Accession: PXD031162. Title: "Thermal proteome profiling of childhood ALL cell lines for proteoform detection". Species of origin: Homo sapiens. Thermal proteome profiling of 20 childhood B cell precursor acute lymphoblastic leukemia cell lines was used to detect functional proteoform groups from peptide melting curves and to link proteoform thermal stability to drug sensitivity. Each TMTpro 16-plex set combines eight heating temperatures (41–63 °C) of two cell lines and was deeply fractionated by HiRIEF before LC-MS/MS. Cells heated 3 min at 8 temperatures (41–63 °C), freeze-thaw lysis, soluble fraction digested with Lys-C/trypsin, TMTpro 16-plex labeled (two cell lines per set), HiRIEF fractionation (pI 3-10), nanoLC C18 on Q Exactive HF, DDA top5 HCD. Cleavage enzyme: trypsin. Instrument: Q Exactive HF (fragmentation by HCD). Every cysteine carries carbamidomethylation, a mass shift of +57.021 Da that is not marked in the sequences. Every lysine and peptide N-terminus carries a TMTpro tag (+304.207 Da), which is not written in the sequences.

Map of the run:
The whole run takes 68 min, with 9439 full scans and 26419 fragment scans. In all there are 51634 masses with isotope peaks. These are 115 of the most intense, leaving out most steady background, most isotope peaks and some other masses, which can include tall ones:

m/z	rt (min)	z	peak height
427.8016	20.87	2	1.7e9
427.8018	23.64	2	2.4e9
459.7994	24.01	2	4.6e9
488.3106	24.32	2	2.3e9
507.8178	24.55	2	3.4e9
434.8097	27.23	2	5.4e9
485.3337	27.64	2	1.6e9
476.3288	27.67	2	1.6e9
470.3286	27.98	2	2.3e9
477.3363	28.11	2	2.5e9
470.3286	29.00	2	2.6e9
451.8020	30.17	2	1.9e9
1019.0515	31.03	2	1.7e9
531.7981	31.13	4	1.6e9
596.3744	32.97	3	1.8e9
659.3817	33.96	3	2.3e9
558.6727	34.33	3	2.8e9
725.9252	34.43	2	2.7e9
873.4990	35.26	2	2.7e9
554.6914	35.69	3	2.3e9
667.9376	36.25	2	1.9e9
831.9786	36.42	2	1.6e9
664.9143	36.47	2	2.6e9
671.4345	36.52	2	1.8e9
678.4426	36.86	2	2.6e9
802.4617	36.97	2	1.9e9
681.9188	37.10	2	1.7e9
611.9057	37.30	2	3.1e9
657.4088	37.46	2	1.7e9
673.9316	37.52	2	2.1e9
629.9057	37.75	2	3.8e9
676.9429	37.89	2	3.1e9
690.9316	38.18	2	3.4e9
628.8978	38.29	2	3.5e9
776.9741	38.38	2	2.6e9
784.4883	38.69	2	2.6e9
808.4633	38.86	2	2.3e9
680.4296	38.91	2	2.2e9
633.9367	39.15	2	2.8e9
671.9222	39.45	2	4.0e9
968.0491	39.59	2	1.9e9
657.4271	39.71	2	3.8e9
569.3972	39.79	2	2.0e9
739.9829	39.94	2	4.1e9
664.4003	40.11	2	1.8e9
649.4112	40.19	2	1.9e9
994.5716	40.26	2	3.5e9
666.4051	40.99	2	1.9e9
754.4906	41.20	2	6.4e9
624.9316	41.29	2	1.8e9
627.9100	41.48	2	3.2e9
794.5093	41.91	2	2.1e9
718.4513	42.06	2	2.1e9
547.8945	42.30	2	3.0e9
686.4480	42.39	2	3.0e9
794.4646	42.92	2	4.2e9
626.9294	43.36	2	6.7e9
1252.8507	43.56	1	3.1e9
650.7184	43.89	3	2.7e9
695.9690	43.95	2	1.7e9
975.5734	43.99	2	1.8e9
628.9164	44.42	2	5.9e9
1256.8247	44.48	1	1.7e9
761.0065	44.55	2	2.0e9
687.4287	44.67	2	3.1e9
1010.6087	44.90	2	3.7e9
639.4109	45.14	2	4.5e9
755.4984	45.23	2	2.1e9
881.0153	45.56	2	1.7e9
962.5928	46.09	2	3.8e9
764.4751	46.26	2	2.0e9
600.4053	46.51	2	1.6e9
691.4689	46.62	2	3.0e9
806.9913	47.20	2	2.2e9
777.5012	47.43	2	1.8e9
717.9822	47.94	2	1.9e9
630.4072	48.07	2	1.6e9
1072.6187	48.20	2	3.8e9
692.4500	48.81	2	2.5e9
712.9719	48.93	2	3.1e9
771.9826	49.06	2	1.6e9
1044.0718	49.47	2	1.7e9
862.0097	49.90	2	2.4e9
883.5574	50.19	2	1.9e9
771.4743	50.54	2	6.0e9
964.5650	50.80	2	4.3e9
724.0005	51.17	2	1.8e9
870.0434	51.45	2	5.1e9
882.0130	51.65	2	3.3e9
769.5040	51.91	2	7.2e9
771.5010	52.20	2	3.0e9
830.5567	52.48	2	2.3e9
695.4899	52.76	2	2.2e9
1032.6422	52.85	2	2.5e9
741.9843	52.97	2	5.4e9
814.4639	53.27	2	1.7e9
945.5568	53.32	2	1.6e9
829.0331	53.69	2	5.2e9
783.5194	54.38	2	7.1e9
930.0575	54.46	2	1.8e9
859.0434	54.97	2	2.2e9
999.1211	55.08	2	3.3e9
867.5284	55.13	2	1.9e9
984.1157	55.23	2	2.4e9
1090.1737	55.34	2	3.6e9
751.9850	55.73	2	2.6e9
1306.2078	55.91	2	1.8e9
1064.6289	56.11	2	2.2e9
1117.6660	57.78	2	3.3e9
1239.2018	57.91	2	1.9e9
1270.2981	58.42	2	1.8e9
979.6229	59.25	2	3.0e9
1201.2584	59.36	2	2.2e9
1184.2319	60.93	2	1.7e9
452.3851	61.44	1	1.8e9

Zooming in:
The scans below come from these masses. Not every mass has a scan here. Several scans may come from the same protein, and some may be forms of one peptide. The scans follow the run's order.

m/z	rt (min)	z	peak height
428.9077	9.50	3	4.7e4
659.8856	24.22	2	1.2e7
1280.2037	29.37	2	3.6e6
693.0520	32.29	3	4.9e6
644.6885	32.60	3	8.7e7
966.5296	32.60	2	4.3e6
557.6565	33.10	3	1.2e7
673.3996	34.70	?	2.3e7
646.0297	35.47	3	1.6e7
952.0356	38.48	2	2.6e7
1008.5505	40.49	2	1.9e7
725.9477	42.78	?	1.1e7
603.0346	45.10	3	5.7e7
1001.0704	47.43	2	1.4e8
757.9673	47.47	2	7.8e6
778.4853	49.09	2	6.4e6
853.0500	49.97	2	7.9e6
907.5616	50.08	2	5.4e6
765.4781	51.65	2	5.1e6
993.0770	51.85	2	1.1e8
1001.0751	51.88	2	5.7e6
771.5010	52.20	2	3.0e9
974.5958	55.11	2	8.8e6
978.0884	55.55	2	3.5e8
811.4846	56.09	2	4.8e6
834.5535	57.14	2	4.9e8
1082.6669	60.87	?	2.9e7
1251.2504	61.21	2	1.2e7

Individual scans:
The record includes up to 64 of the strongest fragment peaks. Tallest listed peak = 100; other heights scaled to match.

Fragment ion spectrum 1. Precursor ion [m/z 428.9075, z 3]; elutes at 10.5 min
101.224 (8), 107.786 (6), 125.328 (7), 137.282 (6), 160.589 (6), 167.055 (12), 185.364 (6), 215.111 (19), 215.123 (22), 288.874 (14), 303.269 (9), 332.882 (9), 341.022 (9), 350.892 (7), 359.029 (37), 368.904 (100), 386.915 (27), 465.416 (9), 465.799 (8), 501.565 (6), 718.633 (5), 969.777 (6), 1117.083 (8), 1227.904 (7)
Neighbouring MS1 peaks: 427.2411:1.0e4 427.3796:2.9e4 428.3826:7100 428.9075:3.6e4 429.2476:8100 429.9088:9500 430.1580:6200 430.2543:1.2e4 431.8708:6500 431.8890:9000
Top candidate: unassigned

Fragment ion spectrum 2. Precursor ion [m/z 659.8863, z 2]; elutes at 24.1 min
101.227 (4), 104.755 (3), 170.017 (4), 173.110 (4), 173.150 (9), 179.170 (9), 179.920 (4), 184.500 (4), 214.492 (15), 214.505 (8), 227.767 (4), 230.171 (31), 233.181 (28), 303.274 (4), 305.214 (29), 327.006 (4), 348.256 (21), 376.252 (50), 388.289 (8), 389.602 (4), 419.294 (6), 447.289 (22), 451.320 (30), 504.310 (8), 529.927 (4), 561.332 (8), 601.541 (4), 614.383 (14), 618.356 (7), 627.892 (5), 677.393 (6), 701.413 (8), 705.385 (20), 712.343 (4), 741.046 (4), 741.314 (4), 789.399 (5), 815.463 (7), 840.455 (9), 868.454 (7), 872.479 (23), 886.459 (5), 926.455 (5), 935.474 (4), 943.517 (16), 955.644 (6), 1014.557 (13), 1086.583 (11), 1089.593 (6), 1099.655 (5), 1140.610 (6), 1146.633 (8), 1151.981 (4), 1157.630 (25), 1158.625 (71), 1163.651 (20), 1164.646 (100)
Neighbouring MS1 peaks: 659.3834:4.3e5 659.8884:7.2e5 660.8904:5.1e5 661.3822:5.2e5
Top candidate: AAGGGSYK
Conf.: 99%
From: ATP-dependent RNA helicase DDX1 (DDX1, Q92499)
Fragment matches: 305.214: tag ion, 348.256: a1, 376.252: b1, 419.294: a2, 447.289: b2, 451.320: y1, 504.310: b3, 561.332: b4, 614.383: y2, 618.356: b5, 677.393: a6, 701.413: y3, 705.385: b6, 815.463: y5, 840.455: a7, 868.454: b7, 872.479: y6, 943.517: y7

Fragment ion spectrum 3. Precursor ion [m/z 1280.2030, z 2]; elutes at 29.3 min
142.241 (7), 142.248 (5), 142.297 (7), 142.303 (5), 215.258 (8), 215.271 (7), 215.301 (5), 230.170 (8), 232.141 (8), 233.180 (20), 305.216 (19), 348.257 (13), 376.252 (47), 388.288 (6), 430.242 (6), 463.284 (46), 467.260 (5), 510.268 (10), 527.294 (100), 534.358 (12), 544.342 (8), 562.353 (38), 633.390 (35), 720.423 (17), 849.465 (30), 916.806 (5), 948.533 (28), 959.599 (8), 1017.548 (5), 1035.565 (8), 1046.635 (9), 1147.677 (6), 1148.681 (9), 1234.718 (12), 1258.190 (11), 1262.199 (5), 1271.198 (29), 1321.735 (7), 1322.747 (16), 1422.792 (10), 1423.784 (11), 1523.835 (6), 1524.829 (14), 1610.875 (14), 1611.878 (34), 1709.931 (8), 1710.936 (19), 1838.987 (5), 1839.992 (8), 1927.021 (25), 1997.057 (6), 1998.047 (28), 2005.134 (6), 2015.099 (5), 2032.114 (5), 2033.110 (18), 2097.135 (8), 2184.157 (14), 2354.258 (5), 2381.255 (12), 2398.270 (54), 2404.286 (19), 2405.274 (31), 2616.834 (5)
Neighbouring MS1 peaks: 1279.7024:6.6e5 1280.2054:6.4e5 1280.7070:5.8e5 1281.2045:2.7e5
Top candidate: ASVASEVSTTSSTSKPPTGR selected as M+1
Conf.: 99%
From: Centrosomal protein of 170 kDa (CEP170, Q5SW79)
Fragment matches: 232.141: y2, 305.216: tag ion, 348.257: a1, 376.252: b1, 430.242: y4, 463.284: b2, 510.268: y5-NH3, 527.294: y5, 534.358: a3, 544.342: b3-H2O, 562.353: b3, 633.390: b4, 720.423: b5, 849.465: b6, 948.533: b7, 959.599: y6, 1017.548: b8-H2O, 1035.565: b8, 1046.635: y7, 1147.677: y8, 1148.681: y8 iso1, 1234.718: y9, 1271.198: precursor-NH3^2, 1321.735: y10, 1322.747: y10 iso1, 1422.792: y11, 1423.784: y11 iso1, 1523.835: y12, 1524.829: y12 iso1, 1610.875: y13, 1611.878: y13 iso1, 1709.931: y14, 1710.936: y14 iso1, 1838.987: y15, 1839.992: y15 iso1, 1997.057: y17, 1998.047: y17 iso1, 2015.099: b15-NH3, 2032.114: b15, 2033.110: b15 iso1

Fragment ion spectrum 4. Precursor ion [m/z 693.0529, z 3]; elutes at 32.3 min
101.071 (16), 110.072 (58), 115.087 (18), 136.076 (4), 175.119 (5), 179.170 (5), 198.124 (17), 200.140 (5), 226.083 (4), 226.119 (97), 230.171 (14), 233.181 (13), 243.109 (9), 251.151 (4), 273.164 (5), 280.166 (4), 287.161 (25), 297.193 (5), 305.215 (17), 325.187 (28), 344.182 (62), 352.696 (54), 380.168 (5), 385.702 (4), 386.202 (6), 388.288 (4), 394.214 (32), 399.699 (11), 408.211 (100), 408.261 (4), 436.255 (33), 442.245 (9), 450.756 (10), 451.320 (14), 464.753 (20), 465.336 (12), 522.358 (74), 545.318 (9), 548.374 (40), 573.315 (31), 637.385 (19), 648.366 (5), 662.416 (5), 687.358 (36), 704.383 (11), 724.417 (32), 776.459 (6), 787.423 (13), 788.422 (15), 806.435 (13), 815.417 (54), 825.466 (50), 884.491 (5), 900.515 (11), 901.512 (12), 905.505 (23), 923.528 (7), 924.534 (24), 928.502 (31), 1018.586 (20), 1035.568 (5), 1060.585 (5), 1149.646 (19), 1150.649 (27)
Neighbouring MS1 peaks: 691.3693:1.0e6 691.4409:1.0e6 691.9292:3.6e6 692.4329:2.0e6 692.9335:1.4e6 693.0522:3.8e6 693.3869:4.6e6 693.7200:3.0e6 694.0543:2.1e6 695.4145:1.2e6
Top candidate: no confident match

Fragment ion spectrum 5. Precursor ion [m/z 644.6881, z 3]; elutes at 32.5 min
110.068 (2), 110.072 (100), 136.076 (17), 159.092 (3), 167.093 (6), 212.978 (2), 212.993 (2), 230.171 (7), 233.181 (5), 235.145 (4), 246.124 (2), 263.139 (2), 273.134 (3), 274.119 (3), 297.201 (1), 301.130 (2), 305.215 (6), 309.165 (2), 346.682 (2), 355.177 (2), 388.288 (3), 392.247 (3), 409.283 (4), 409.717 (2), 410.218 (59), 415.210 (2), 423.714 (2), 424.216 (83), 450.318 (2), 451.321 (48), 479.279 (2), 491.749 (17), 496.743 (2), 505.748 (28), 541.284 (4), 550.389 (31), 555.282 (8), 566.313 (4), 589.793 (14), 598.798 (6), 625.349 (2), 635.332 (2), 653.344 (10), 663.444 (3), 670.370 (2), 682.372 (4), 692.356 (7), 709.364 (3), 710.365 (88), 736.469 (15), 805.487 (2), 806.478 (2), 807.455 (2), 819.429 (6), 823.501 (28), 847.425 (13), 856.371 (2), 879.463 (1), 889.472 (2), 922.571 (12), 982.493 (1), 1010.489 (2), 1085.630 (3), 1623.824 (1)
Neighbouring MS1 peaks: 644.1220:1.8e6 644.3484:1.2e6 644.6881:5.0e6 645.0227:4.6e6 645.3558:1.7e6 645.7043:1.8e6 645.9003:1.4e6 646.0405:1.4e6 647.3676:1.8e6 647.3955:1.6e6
Top candidate: SSSSGHYVSWVK
Conf.: 99%
From: Ubiquitin carboxyl-terminal hydrolase 14 (USP14, P54578)
Fragment matches: 110.072: immonium H, 136.076: immonium Y, 159.092: immonium W, 235.145: internal YV-CO, 246.124: internal SW-CO, 263.139: internal YV, 273.134: internal HY-CO, 274.119: internal SW, 301.130: internal HY, 305.215: tag ion, 392.247: b1, 415.210: b6-H2O^2, 424.216: b6^2, 451.321: y1, 479.279: b2, 496.743: b7-H2O^2, 505.748: b7^2, 550.389: y2, 555.282: b8^2, 566.313: b3, 589.793: b9-H2O^2, 598.798: b9^2, 625.349: a4, 635.332: b4-H2O, 653.344: b4, 682.372: a5, 692.356: b5-H2O, 710.365: b5, 736.469: y3, 805.487: y4-H2O, 806.478: y4-NH3, 819.429: a6, 823.501: y4, 847.425: b6, 922.571: y5, 982.493: a7, 1010.489: b7, 1085.630: y6

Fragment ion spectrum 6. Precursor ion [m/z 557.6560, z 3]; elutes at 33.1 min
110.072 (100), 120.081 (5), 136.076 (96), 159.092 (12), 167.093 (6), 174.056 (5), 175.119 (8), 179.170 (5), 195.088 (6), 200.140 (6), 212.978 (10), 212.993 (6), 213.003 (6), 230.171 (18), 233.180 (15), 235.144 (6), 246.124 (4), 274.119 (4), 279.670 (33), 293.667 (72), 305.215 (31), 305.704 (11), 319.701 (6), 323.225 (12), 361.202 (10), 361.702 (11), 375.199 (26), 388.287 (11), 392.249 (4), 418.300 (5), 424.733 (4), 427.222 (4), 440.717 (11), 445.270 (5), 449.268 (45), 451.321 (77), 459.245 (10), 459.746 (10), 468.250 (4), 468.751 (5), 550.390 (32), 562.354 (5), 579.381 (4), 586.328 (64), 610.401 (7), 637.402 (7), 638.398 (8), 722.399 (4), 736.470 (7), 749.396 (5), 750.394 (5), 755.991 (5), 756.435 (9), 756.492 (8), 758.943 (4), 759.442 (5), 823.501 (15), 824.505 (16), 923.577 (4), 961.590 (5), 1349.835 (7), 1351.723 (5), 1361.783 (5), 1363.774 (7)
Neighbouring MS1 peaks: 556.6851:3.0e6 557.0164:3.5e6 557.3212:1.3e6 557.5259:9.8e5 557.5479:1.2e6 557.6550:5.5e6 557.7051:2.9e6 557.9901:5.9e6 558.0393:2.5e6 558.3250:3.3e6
Relative to scan 5, this peptide measures about 261.10 Da lighter. The peaks in common include that scan's b1, y1, y2, y3 and y4. Shifted by that mass, divided by the ion's charge: that scan's b5 to 449.268 (b2 here), b6 to 586.328 (b3 here), b6^2 to 293.667 (b3^2 here), b7 to 749.396 (b4 here), b7^2 to 375.199 (b4^2 here).
Top candidate: SGHYVSWVK
Conf.: 99%
From: Ubiquitin carboxyl-terminal hydrolase 14 (USP14, P54578)
Fragment matches: 110.072: immonium H, 136.076: immonium Y, 159.092: immonium W, 167.093: internal GH-CO, 195.088: internal GH, 246.124: internal SW-CO, 274.119: internal SW, 293.667: b3^2, 305.215: tag ion, 375.199: b4^2, 392.249: b1, 424.733: b5^2, 449.268: b2, 451.321: y1, 459.245: b6-H2O^2, 459.746: b6-H2O^2 iso1, 468.250: b6^2, 468.751: b6^2 iso1, 550.390: y2, 586.328: b3, 736.470: y3, 749.396: b4, 823.501: y4, 824.505: y4 iso1

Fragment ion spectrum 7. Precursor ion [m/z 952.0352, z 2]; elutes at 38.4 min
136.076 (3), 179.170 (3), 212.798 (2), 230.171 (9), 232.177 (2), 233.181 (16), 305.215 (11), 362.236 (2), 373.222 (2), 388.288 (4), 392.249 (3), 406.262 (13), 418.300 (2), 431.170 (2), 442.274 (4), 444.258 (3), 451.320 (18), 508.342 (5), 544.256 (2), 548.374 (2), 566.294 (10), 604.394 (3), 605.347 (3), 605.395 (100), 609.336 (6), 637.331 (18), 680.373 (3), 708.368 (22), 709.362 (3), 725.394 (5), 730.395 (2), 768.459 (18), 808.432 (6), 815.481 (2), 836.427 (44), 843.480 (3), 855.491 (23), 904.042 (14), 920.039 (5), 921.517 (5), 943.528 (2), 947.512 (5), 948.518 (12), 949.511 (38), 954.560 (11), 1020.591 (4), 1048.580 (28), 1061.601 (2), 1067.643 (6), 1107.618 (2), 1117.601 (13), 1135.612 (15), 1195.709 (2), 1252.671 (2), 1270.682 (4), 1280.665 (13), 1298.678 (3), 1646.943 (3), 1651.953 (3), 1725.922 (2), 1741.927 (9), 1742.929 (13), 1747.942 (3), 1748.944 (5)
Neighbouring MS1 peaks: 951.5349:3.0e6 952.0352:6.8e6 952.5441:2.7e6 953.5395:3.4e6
Top candidate: TCAAQLVSYPGK
Conf.: 99%
From: Nuclear cap-binding protein subunit 1 (NCBP1, Q09161)
Fragment matches: 136.076: immonium Y, 305.215: tag ion, 406.262: b1, 431.170: internal CAAQ, 451.320: y1, 508.342: y2, 566.294: b2, 605.395: y3, 609.336: a3, 637.331: b3, 680.373: a4, 708.368: b4, 768.459: y4, 808.432: a5, 836.427: b5, 855.491: y5, 921.517: a6, 943.528: precursor-NH3^2, 949.511: b6, 954.560: y6, 1020.591: a7, 1048.580: b7, 1067.643: y7, 1107.618: a8, 1117.601: b8-H2O, 1135.612: b8, 1195.709: y8, 1270.682: a9, 1280.665: b9-H2O, 1298.678: b9

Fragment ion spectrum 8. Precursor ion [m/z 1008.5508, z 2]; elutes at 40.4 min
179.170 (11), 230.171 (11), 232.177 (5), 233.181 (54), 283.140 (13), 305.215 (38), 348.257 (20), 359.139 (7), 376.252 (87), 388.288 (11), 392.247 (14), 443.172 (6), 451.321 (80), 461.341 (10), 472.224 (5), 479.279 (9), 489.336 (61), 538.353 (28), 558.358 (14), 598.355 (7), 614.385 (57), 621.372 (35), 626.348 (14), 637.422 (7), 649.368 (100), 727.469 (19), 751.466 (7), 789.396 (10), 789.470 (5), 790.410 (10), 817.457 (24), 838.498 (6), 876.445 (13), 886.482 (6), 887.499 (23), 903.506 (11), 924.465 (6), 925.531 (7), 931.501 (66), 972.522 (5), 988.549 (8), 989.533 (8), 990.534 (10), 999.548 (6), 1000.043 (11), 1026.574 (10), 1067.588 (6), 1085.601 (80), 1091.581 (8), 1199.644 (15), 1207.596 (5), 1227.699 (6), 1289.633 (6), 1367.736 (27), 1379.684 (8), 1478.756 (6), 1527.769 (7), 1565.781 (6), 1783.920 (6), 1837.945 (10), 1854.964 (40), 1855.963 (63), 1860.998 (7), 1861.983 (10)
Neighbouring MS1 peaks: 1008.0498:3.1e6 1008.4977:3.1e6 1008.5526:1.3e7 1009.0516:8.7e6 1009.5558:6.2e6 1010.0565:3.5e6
Top candidate: ALCPANPTCIYK
Conf.: 99%
From: Nuclear cap-binding protein subunit 1 (NCBP1, Q09161)
Fragment matches: 283.140: internal PAN, 305.215: tag ion, 348.257: a1, 359.139: internal PTC, 376.252: b1, 443.172: internal CPAN, 451.321: y1, 461.341: a2, 472.224: internal PTCI, 489.336: b2, 614.385: y2, 621.372: a3, 649.368: b3, 727.469: y3, 817.457: b5, 887.499: y4, 903.506: a6, 931.501: b6, 988.549: y5, 999.548: precursor-H2O^2, 1000.043: precursor-NH3^2, 1067.588: y6-H2O, 1085.601: y6, 1199.644: y7, 1289.633: b9, 1367.736: y9, 1527.769: y10, 1565.781: b11

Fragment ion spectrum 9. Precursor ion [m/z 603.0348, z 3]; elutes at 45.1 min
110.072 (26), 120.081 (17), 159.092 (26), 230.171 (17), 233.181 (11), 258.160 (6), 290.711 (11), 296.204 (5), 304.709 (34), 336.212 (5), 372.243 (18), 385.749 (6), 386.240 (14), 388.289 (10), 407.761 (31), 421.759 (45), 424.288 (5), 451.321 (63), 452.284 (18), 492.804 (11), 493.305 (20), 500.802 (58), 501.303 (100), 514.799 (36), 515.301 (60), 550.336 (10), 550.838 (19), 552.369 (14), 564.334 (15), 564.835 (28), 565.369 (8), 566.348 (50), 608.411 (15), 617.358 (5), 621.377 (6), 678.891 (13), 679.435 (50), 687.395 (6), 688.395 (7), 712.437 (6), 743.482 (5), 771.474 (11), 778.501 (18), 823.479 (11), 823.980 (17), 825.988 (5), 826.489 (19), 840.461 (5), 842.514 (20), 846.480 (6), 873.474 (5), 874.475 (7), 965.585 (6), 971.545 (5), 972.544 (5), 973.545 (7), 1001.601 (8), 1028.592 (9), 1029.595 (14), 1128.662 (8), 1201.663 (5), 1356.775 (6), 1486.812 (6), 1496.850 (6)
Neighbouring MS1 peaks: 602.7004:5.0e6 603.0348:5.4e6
Top candidate: unassigned

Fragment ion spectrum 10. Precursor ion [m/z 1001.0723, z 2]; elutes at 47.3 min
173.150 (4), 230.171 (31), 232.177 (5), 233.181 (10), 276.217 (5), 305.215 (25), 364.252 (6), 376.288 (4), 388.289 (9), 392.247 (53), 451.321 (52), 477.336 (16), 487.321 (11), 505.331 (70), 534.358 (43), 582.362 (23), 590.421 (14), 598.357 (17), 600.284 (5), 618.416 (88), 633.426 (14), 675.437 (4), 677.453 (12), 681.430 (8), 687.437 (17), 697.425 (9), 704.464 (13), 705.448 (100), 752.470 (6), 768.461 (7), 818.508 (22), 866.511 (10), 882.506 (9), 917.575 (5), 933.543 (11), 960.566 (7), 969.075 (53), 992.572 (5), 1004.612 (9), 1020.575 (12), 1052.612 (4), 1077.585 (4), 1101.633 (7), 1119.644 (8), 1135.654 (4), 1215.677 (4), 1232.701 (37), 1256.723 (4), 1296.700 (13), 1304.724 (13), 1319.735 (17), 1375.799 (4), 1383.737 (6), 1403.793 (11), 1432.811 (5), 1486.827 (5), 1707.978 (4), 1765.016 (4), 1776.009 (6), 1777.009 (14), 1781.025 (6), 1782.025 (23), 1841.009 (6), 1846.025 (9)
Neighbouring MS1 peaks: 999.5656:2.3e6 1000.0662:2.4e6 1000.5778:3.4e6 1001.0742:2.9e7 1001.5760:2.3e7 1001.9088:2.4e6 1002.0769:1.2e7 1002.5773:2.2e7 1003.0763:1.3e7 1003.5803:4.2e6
Top candidate: SLLSPMSVNAVM(+15.99)K
Conf.: 99%
From: T-complex protein 1 subunit delta (CCT4, P50991)
Fragment matches: 305.215: tag ion, 364.252: a1, 392.247: b1, 451.321: y1, 477.336: a2, 487.321: b2-H2O, 505.331: b2, 534.358: y2-CH4SO, 590.421: a3, 598.357: y2, 600.284: internal PMSVNA, 618.416: b3, 633.426: y3-CH4SO, 677.453: a4, 687.437: b4-H2O, 697.425: y3, 704.464: y4-CH4SO, 705.448: b4, 768.461: y4, 818.508: y5-CH4SO, 882.506: y5, 917.575: y6-CH4SO, 933.543: b6, 969.075: precursor-CH4SO^2, 1004.612: y7-CH4SO, 1020.575: b7, 1101.633: b8-H2O, 1119.644: b8, 1135.654: y8-CH4SO, 1215.677: b9-H2O, 1232.701: y9-CH4SO, 1296.700: y9, 1304.724: b10, 1319.735: y10-CH4SO, 1375.799: a11, 1383.737: y10, 1403.793: b11, 1432.811: y11-CH4SO, 1486.827: b12-CH4SO

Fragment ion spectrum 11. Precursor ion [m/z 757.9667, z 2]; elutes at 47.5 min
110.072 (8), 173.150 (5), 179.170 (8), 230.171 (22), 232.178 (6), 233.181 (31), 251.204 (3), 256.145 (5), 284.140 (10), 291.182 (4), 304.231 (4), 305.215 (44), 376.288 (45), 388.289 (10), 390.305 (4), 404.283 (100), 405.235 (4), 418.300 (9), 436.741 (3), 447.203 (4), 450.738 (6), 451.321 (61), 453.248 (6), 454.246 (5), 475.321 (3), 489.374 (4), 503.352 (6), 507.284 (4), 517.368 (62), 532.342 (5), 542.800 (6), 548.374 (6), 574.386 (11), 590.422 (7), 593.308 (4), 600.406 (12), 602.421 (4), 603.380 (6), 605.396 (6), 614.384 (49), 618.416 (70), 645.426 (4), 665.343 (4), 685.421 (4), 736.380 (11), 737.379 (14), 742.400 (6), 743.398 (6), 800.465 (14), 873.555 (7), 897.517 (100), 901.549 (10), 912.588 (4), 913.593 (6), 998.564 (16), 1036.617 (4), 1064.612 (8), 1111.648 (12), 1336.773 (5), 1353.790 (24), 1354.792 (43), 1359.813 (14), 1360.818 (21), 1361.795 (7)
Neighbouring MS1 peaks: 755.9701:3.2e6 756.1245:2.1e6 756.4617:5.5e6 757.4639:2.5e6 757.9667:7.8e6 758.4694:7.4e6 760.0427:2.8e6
Top candidate: VLTPWYK
Conf.: 99%
From: Nuclear cap-binding protein subunit 1 (NCBP1, Q09161)
Fragment matches: 256.145: internal PW-CO, 284.140: internal PW, 305.215: tag ion, 376.288: a1, 404.283: b1, 447.203: internal PWY, 451.321: y1, 489.374: a2, 517.368: b2, 590.422: a3, 600.406: b3-H2O, 614.384: y2, 618.416: b3, 800.465: y3, 873.555: a5, 897.517: y4, 901.549: b5, 998.564: y5, 1036.617: a6, 1064.612: b6, 1111.648: y6

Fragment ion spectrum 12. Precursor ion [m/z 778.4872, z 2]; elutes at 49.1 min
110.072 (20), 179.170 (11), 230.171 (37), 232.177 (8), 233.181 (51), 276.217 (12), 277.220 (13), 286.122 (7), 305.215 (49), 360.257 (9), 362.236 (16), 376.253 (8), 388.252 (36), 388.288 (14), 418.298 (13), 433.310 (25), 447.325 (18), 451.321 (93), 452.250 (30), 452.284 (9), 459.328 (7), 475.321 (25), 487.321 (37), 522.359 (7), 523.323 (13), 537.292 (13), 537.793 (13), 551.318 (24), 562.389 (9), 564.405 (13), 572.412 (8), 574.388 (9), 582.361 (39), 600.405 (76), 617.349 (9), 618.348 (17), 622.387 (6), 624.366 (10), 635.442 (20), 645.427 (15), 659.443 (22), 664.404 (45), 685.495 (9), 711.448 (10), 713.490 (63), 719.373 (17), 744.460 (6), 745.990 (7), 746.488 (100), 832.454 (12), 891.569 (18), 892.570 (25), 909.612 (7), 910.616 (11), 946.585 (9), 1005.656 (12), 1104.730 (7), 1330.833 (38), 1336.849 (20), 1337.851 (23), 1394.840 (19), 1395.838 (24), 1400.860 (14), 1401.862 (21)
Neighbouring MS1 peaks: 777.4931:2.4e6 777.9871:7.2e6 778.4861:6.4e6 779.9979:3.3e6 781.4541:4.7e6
Top candidate: M(+15.99)VLLPVMK selected as M+1
Conf.: 98%
From: Spermatid perinuclear RNA-binding protein (STRBP, Q96SI9)
Fragment matches: 305.215: tag ion, 433.310: y1-H2O, 451.321: y1, 452.250: b1, 487.321: b2-CH4SO, 523.323: a2, 551.318: b2, 582.361: y2, 600.405: b3-CH4SO, 664.404: b3, 713.490: b4-CH4SO, 745.990: precursor-CH4SO^2, 746.488: precursor-CH4SO^2 iso1, 891.569: y5, 892.570: y5 iso1, 909.612: b6-CH4SO, 910.616: b6-CH4SO iso1

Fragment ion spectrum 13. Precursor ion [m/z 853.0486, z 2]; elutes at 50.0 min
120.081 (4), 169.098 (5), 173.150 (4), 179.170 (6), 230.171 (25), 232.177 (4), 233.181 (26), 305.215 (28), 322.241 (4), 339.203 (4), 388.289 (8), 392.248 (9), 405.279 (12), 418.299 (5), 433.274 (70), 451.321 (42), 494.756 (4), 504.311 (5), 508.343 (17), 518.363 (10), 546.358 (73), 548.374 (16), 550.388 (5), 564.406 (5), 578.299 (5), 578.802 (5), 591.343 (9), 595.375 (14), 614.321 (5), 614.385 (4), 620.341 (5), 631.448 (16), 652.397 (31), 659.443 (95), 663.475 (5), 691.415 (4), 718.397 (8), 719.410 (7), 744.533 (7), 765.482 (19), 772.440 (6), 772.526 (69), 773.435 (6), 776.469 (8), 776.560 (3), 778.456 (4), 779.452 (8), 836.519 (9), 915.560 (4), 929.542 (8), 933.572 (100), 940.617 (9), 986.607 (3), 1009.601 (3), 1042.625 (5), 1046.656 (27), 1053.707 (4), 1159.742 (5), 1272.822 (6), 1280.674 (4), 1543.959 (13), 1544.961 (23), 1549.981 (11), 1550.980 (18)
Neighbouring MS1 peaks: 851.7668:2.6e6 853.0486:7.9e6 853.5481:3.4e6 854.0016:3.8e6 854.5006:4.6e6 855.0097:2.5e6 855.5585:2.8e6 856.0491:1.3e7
Top candidate: QLILPALGSGK
Conf.: 99%
From: Pseudouridylate synthase RPUSD4, mitochondrial (RPUSD4, Q96CM3)
Fragment matches: 169.098: internal PA, 305.215: tag ion, 339.203: internal PALG, 405.279: a1, 433.274: b1, 451.321: y1, 508.343: y2, 518.363: a2, 546.358: b2, 595.375: y3, 631.448: a3, 652.397: y4, 659.443: b3, 744.533: a4, 765.482: y5, 772.526: b4, 836.519: y6, 915.560: y7-H2O, 933.572: y7, 940.617: b6, 1046.656: y8, 1053.707: b7, 1159.742: y9, 1272.822: y10

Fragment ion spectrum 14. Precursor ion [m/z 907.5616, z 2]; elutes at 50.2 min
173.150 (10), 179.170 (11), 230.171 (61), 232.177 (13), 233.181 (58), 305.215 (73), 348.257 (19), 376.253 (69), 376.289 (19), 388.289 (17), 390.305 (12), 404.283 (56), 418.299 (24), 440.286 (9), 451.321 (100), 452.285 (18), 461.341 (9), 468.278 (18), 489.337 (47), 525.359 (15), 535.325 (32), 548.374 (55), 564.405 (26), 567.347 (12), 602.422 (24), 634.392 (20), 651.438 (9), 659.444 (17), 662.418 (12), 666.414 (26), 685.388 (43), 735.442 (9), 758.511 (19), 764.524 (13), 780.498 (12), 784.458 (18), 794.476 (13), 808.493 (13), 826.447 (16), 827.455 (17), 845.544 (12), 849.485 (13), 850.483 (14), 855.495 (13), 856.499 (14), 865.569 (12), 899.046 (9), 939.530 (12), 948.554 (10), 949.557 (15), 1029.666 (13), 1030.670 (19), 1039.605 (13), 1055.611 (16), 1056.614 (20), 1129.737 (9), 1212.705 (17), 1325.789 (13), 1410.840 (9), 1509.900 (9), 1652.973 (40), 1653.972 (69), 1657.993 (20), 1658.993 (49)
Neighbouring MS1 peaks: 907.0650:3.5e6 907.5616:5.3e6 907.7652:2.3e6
Top candidate: no reliable match

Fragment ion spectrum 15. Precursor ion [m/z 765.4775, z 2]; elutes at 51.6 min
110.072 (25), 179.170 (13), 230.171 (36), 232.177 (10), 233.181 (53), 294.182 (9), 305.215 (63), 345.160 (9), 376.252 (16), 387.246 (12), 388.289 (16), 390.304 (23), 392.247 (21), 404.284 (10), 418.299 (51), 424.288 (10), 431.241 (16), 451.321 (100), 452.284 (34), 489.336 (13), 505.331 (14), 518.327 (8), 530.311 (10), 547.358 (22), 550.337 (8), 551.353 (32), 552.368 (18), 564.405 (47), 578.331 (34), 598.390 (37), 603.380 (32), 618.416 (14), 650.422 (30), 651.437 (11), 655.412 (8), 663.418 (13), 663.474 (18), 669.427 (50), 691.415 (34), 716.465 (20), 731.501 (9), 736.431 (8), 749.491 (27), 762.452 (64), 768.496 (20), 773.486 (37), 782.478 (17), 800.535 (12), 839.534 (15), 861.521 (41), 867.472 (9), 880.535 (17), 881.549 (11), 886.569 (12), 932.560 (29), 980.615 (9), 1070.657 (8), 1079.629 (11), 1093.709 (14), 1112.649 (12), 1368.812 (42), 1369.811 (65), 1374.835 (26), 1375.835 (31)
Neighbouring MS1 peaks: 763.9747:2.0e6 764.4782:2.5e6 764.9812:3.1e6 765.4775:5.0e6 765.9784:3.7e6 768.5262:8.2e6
Top candidate: LCLAVAFK
Conf.: 99%
From: Nuclear cap-binding protein subunit 1 (NCBP1, Q09161)
Fragment matches: 305.215: tag ion, 345.160: internal CLA, 390.304: a1, 418.299: b1, 451.321: y1, 550.337: a2, 578.331: b2, 598.390: y2, 663.418: a3, 669.427: y3, 691.415: b3, 762.452: b4, 768.496: y4, 839.534: y5, 861.521: b5, 932.560: b6, 1079.629: b7, 1112.649: y7

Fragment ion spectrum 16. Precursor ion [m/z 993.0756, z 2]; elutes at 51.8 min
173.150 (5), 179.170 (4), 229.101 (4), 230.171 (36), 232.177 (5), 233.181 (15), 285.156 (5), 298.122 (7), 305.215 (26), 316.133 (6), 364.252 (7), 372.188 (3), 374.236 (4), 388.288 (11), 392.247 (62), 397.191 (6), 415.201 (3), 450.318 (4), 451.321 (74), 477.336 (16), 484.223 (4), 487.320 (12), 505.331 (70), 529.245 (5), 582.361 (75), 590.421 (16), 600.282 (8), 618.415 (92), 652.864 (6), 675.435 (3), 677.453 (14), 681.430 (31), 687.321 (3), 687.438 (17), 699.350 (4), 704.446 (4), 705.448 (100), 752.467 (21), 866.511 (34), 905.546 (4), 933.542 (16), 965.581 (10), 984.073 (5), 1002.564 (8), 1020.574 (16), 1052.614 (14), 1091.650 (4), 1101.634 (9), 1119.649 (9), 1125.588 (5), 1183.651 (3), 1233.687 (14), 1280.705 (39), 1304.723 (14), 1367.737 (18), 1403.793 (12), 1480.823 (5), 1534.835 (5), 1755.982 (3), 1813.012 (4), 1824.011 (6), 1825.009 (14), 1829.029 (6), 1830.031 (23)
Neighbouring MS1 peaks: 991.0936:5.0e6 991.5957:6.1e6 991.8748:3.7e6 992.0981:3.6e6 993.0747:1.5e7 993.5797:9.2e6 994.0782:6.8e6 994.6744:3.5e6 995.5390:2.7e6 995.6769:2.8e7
Compared with scan 10, the neutral mass is about 15.99 Da lighter. Recurring here: scan 10's b3, b4, b6, b7, b8, b10, b11 and y1. Moved by the same mass: scan 10's y2 to 582.361, y3 to 681.430, y4 to 752.467, y5 to 866.511, y9 to 1280.705.
Top candidate: SLLSPMSVNAVMK
Conf.: 99%
From: T-complex protein 1 subunit delta (CCT4, P50991)
Fragment matches: 229.101: internal PM, 285.156: internal VNA, 298.122: internal SPM-H2O, 305.215: tag ion, 316.133: internal SPM, 364.252: a1, 372.188: internal SVNA, 392.247: b1, 415.201: internal PMSV, 451.321: y1, 477.336: a2, 487.320: b2-H2O, 505.331: b2, 529.245: internal PMSVN, 582.361: y2, 590.421: a3, 600.282: internal PMSVNA, 618.415: b3, 677.453: a4, 681.430: y3, 687.438: b4-H2O, 705.448: b4, 752.467: y4, 866.511: y5, 905.546: a6, 933.542: b6, 965.581: y6, 984.073: precursor-H2O^2, 1002.564: b7-H2O, 1020.574: b7, 1052.614: y7, 1091.650: a8, 1101.634: b8-H2O, 1119.649: b8, 1183.651: y8, 1233.687: b9, 1280.705: y9, 1304.723: b10, 1367.737: y10, 1403.793: b11, 1480.823: y11, 1534.835: b12

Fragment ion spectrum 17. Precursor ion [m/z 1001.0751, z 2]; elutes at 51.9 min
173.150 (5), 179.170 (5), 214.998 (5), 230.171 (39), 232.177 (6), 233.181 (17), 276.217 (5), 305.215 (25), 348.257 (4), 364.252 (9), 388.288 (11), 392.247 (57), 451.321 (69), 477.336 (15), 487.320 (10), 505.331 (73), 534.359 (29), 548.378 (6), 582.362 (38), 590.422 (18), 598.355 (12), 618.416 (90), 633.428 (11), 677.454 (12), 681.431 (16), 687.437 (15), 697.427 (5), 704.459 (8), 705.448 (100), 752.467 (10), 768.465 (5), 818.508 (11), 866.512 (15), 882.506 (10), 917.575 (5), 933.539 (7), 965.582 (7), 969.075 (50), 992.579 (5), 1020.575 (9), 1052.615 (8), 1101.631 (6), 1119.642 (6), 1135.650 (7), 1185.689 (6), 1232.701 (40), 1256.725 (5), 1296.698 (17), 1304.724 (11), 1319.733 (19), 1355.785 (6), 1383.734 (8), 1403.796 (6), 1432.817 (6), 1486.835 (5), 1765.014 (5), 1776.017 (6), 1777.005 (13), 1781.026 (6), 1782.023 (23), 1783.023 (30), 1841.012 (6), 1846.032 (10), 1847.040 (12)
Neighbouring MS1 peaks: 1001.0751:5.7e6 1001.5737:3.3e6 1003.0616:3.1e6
Same precursor as scan 10, but 5 min later. The peaks in common include that scan's b11, y1, y2, y3, y4, y5, y9 and y10.
Top candidate: SLLSPMSVNAVM(+15.99)K
Conf.: 99%
From: T-complex protein 1 subunit delta (CCT4, P50991)
Fragment matches: 305.215: tag ion, 364.252: a1, 392.247: b1, 451.321: y1, 477.336: a2, 487.320: b2-H2O, 505.331: b2, 534.359: y2-CH4SO, 590.422: a3, 598.355: y2, 618.416: b3, 633.428: y3-CH4SO, 677.454: a4, 687.437: b4-H2O, 697.427: y3, 704.459: y4-CH4SO, 705.448: b4, 768.465: y4, 818.508: y5-CH4SO, 882.506: y5, 917.575: y6-CH4SO, 933.539: b6, 969.075: precursor-CH4SO^2, 992.579: a7, 1020.575: b7, 1101.631: b8-H2O, 1119.642: b8, 1135.650: y8-CH4SO, 1232.701: y9-CH4SO, 1296.698: y9, 1304.724: b10, 1319.733: y10-CH4SO, 1383.734: y10, 1403.796: b11, 1432.817: y11-CH4SO, 1486.835: b12-CH4SO

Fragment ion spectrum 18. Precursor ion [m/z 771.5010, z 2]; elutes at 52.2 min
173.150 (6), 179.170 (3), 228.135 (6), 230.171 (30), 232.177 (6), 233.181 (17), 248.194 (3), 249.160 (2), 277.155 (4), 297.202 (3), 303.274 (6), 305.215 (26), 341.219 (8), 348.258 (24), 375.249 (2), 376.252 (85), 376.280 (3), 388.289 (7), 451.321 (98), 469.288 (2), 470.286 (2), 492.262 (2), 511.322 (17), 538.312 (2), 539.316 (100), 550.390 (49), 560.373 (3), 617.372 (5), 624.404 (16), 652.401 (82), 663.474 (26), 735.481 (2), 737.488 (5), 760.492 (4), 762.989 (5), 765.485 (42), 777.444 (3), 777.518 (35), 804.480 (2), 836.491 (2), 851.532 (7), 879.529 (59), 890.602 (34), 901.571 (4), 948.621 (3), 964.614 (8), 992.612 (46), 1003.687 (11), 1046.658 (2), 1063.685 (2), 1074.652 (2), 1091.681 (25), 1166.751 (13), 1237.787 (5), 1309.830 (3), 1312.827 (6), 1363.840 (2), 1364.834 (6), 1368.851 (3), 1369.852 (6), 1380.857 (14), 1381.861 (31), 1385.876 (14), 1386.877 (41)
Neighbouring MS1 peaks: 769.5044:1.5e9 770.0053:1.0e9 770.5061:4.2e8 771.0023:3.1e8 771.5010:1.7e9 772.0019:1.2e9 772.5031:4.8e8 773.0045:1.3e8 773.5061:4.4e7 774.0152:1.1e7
Top candidate: AYILNLVK
Conf.: 99%
From: T-complex protein 1 subunit delta (CCT4, P50991)
Fragment matches: 228.135: internal LN, 249.160: internal YI-CO, 277.155: internal YI, 305.215: tag ion, 341.219: internal ILN, 348.258: a1, 376.252: b1, 451.321: y1, 511.322: a2, 539.316: b2, 550.390: y2, 624.404: a3, 652.401: b3, 663.474: y3, 737.488: a4, 760.492: y4-NH3, 762.989: precursor-NH3^2, 765.485: b4, 777.518: y4, 851.532: a5, 879.529: b5, 890.602: y5, 964.614: a6, 992.612: b6, 1003.687: y6, 1063.685: a7, 1074.652: b7-NH3, 1091.681: b7, 1166.751: y7

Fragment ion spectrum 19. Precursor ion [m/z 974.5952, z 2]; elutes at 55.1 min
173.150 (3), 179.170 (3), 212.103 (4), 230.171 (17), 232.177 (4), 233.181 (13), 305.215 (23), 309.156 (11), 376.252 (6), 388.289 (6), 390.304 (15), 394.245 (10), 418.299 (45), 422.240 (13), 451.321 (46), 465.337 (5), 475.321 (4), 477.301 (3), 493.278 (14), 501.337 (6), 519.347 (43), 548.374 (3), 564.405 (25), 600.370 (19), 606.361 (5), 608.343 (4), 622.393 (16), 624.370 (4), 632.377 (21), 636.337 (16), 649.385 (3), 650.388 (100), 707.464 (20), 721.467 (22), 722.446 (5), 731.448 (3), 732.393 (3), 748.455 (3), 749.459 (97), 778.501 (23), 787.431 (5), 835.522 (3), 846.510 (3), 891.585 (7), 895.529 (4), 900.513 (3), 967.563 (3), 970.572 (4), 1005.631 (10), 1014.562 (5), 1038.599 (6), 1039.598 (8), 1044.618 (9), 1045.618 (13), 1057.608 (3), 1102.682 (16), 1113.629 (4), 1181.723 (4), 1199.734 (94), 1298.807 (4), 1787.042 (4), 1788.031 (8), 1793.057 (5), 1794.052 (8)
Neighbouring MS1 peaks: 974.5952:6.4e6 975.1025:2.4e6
Top candidate: LTMVPPNIAE(+14.02)LK
Conf.: 90%
From: Ras suppressor protein 1 (RSU1, Q15404)
Fragment matches: 212.103: internal PN, 305.215: tag ion, 309.156: internal PPN, 390.304: a1, 418.299: b1, 422.240: internal PPNI, 451.321: y1, 493.278: internal PPNIA, 501.337: b2-H2O, 519.347: b2, 564.405: y2, 600.370: y8^2, 622.393: a3, 632.377: b3-H2O, 636.337: internal PPNIAE(+14.02), 650.388: b3, 707.464: y3, 731.448: b4-H2O, 749.459: b4, 778.501: y4, 846.510: b5, 891.585: y5, 1005.631: y6, 1039.598: b7-H2O, 1057.608: b7, 1102.682: y7, 1181.723: y8-H2O, 1199.734: y8, 1298.807: y9

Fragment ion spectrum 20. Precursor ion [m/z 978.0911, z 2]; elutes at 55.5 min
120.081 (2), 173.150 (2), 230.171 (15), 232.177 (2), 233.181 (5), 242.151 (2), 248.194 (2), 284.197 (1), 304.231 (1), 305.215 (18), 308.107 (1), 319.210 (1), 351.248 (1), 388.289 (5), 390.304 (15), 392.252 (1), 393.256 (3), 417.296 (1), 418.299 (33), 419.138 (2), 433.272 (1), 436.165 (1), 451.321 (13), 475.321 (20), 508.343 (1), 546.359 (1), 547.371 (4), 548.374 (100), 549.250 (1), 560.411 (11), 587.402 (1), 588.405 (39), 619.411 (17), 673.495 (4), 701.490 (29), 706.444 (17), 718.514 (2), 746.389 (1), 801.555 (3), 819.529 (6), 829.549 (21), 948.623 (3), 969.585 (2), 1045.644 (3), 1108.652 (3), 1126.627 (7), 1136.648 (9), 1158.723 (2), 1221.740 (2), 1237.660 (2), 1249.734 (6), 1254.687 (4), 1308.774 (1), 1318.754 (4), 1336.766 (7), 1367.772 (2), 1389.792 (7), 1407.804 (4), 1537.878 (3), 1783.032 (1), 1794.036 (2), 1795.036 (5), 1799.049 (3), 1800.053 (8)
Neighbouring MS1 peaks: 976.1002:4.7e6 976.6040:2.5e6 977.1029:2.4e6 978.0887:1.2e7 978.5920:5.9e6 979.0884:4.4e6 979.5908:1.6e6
Top candidate: IGLIQFCLSAPK
Conf.: 99%
From: T-complex protein 1 subunit delta (CCT4, P50991)
Fragment matches: 120.081: immonium F, 242.151: internal IQ, 284.197: internal GLI, 305.215: tag ion, 308.107: internal FC, 390.304: a1, 418.299: b1, 436.165: internal QFC, 451.321: y1, 475.321: b2, 548.374: y2, 549.250: internal IQFC, 560.411: a3, 588.405: b3, 619.411: y3, 673.495: a4, 701.490: b4, 706.444: y4, 801.555: a5, 819.529: y5, 829.549: b5, 1108.652: a7, 1126.627: y7, 1136.648: b7, 1221.740: a8, 1237.660: y8-NH3, 1249.734: b8, 1254.687: y8, 1308.774: a9, 1318.754: b9-H2O, 1336.766: b9, 1367.772: y9, 1389.792: b10-H2O, 1407.804: b10, 1537.878: y11

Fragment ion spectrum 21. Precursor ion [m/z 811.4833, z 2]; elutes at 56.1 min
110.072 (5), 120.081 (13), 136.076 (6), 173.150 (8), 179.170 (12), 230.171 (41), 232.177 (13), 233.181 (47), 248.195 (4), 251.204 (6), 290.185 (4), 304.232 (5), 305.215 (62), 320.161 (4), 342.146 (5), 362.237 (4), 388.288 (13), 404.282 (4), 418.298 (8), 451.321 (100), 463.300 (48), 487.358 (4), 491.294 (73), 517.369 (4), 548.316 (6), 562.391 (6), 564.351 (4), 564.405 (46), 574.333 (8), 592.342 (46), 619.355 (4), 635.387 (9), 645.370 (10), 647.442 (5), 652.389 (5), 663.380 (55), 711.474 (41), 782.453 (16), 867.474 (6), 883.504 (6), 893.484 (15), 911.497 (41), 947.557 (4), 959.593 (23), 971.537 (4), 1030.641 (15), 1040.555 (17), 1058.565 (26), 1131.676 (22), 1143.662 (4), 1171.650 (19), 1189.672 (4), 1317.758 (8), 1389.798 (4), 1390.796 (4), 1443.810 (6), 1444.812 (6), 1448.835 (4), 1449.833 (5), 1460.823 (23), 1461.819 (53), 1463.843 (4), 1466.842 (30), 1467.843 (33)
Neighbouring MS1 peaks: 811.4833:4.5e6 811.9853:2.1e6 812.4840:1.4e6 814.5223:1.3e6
Top candidate: WTAFTFLK
Conf.: 99%
From: Mediator of RNA polymerase II transcription subunit 24 (MED24, O75448)
Fragment matches: 120.081: immonium F, 305.215: tag ion, 320.161: internal TAF, 451.321: y1, 463.300: a1, 491.294: b1, 564.351: a2, 564.405: y2, 574.333: b2-H2O, 592.342: b2, 635.387: a3, 645.370: b3-H2O, 663.380: b3, 711.474: y3, 883.504: a5, 893.484: b5-H2O, 911.497: b5, 959.593: y5, 1040.555: b6-H2O, 1058.565: b6, 1131.676: y7, 1143.662: a7, 1171.650: b7

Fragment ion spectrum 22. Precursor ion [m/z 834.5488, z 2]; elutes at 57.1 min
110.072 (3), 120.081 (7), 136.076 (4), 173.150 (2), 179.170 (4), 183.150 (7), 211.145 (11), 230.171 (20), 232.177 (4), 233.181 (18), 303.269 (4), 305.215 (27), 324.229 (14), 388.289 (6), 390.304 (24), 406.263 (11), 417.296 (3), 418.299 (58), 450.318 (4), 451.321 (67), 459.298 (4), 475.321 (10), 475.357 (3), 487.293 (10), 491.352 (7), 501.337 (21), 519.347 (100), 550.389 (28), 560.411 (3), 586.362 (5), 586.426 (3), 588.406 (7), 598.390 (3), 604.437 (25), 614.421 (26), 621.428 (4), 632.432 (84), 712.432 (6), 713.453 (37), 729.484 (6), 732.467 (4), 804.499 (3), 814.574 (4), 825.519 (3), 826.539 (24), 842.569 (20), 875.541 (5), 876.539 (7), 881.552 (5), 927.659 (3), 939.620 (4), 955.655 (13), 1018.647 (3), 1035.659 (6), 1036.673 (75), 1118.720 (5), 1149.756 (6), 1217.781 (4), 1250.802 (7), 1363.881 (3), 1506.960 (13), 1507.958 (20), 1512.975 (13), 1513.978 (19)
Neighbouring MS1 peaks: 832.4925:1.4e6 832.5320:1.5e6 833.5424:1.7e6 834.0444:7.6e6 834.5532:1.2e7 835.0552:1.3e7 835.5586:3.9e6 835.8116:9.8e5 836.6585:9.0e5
Top candidate: LTIPILYVK
Conf.: 90%
From: Glycogen synthase kinase-3 alpha (GSK3A, P49840)
Fragment matches: 136.076: immonium Y, 183.150: internal IP-CO, 211.145: internal IP, 305.215: tag ion, 324.229: internal IPI, 390.304: a1, 418.299: b1, 451.321: y1, 487.293: internal PILY, 491.352: a2, 501.337: b2-H2O, 519.347: b2, 550.389: y2, 586.362: internal PILYV, 604.437: a3, 614.421: b3-H2O, 632.432: b3, 713.453: y3, 729.484: b4, 814.574: a5, 826.539: y4, 842.569: b5, 927.659: a6, 939.620: y5, 955.655: b6, 1036.673: y6, 1118.720: b7, 1149.756: y7, 1217.781: b8, 1250.802: y8

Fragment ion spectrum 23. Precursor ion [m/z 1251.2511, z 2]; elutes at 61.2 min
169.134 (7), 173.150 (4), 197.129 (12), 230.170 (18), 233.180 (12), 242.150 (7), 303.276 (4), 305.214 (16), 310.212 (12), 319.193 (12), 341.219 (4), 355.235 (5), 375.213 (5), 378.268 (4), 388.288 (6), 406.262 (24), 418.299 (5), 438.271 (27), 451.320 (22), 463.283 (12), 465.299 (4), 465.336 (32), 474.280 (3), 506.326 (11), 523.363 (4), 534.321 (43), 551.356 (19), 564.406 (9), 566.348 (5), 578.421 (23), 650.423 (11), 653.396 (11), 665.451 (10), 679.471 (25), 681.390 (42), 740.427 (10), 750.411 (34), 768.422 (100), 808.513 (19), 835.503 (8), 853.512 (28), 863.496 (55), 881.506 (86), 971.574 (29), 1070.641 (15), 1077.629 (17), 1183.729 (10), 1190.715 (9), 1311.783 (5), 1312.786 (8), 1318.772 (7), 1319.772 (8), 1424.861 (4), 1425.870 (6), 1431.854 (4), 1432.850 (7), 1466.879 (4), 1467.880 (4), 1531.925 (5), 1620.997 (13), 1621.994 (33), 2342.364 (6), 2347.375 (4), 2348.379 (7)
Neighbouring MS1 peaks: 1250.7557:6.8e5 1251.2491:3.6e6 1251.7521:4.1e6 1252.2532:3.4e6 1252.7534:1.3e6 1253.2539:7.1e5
Top candidate: TGAFSIPVIQIVYE(+14.02)TLK
Conf.: 80%
From: ATP-dependent RNA helicase DDX1 (DDX1, Q92499), if the peptide is right
Fragment matches: 169.134: internal PV-CO, 197.129: internal PV, 242.150: internal IQ, 305.214: tag ion, 310.212: internal IPV, 341.219: internal VIQ, 355.235: internal IQI, 378.268: a1, 406.262: b1, 438.271: internal PVIQ, 451.320: y1, 463.283: b2, 506.326: a3, 534.321: b3, 551.356: internal PVIQI, 564.406: y2, 650.423: internal PVIQIV, 653.396: a4, 665.451: y3, 681.390: b4, 740.427: a5, 750.411: b5-H2O, 768.422: b5, 808.513: y4, 853.512: a6, 863.496: b6-H2O, 881.506: b6, 971.574: y5, 1070.641: y6, 1077.629: b8, 1183.729: y7, 1190.715: b9, 1311.783: y8, 1312.786: y8 iso1, 1318.772: b10, 1319.772: b10 iso1, 1424.861: y9, 1425.870: y9 iso1, 1431.854: b11, 1432.850: b11 iso1, 1620.997: y11

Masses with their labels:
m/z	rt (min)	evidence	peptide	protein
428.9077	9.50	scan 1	unassigned	-
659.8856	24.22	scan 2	AAGGGSYK	DDX1
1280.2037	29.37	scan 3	ASVASEVSTTSSTSKPPTGR selected as M+1	CEP170
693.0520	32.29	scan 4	unassigned	-
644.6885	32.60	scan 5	SSSSGHYVSWVK	USP14
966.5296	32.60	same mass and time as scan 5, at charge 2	SSSSGHYVSWVK	USP14
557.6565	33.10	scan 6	SGHYVSWVK	USP14
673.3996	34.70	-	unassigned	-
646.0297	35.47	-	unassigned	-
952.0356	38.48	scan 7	TCAAQLVSYPGK	NCBP1
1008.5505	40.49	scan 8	ALCPANPTCIYK	NCBP1
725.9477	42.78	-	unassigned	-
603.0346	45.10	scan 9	unassigned	-
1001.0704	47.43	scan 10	SLLSPMSVNAVM(+15.99)K	CCT4
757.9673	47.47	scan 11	VLTPWYK	NCBP1
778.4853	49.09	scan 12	M(+15.99)VLLPVMK selected as M+1	STRBP
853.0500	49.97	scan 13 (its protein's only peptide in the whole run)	QLILPALGSGK	RPUSD4 (rests on one peptide)
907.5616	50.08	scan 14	unassigned	-
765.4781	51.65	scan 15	LCLAVAFK	NCBP1
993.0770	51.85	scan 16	SLLSPMSVNAVMK	CCT4
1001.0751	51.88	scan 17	SLLSPMSVNAVM(+15.99)K	CCT4
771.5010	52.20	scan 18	AYILNLVK	CCT4
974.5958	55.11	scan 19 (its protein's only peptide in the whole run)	LTMVPPNIAE(+14.02)LK	RSU1 (rests on one peptide)
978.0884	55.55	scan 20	IGLIQFCLSAPK	CCT4
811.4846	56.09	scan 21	WTAFTFLK	MED24
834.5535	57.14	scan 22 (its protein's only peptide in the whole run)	LTIPILYVK	GSK3A (rests on one peptide)
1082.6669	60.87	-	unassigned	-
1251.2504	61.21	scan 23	TGAFSIPVIQIVYE(+14.02)TLK (uncertain)	DDX1, if the peptide is right

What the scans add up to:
- Scans 5 and 6: 2 peptides of Ubiquitin carboxyl-terminal hydrolase 14 (USP14, P54578). These scans cover residues 430-441 of its 494 residues.
- Scans 7, 8, 11 and 15: 4 peptides of Nuclear cap-binding protein subunit 1 (NCBP1, Q09161). These scans cover residues 331-342, 475-486, 502-509 and 735-741 of its 790 residues.
- Scans 10, 16, 17, 18 and 20: 3 peptides of T-complex protein 1 subunit delta (CCT4, P50991). These scans cover residues 181-193, 246-257 and 281-288 of its 539 residues.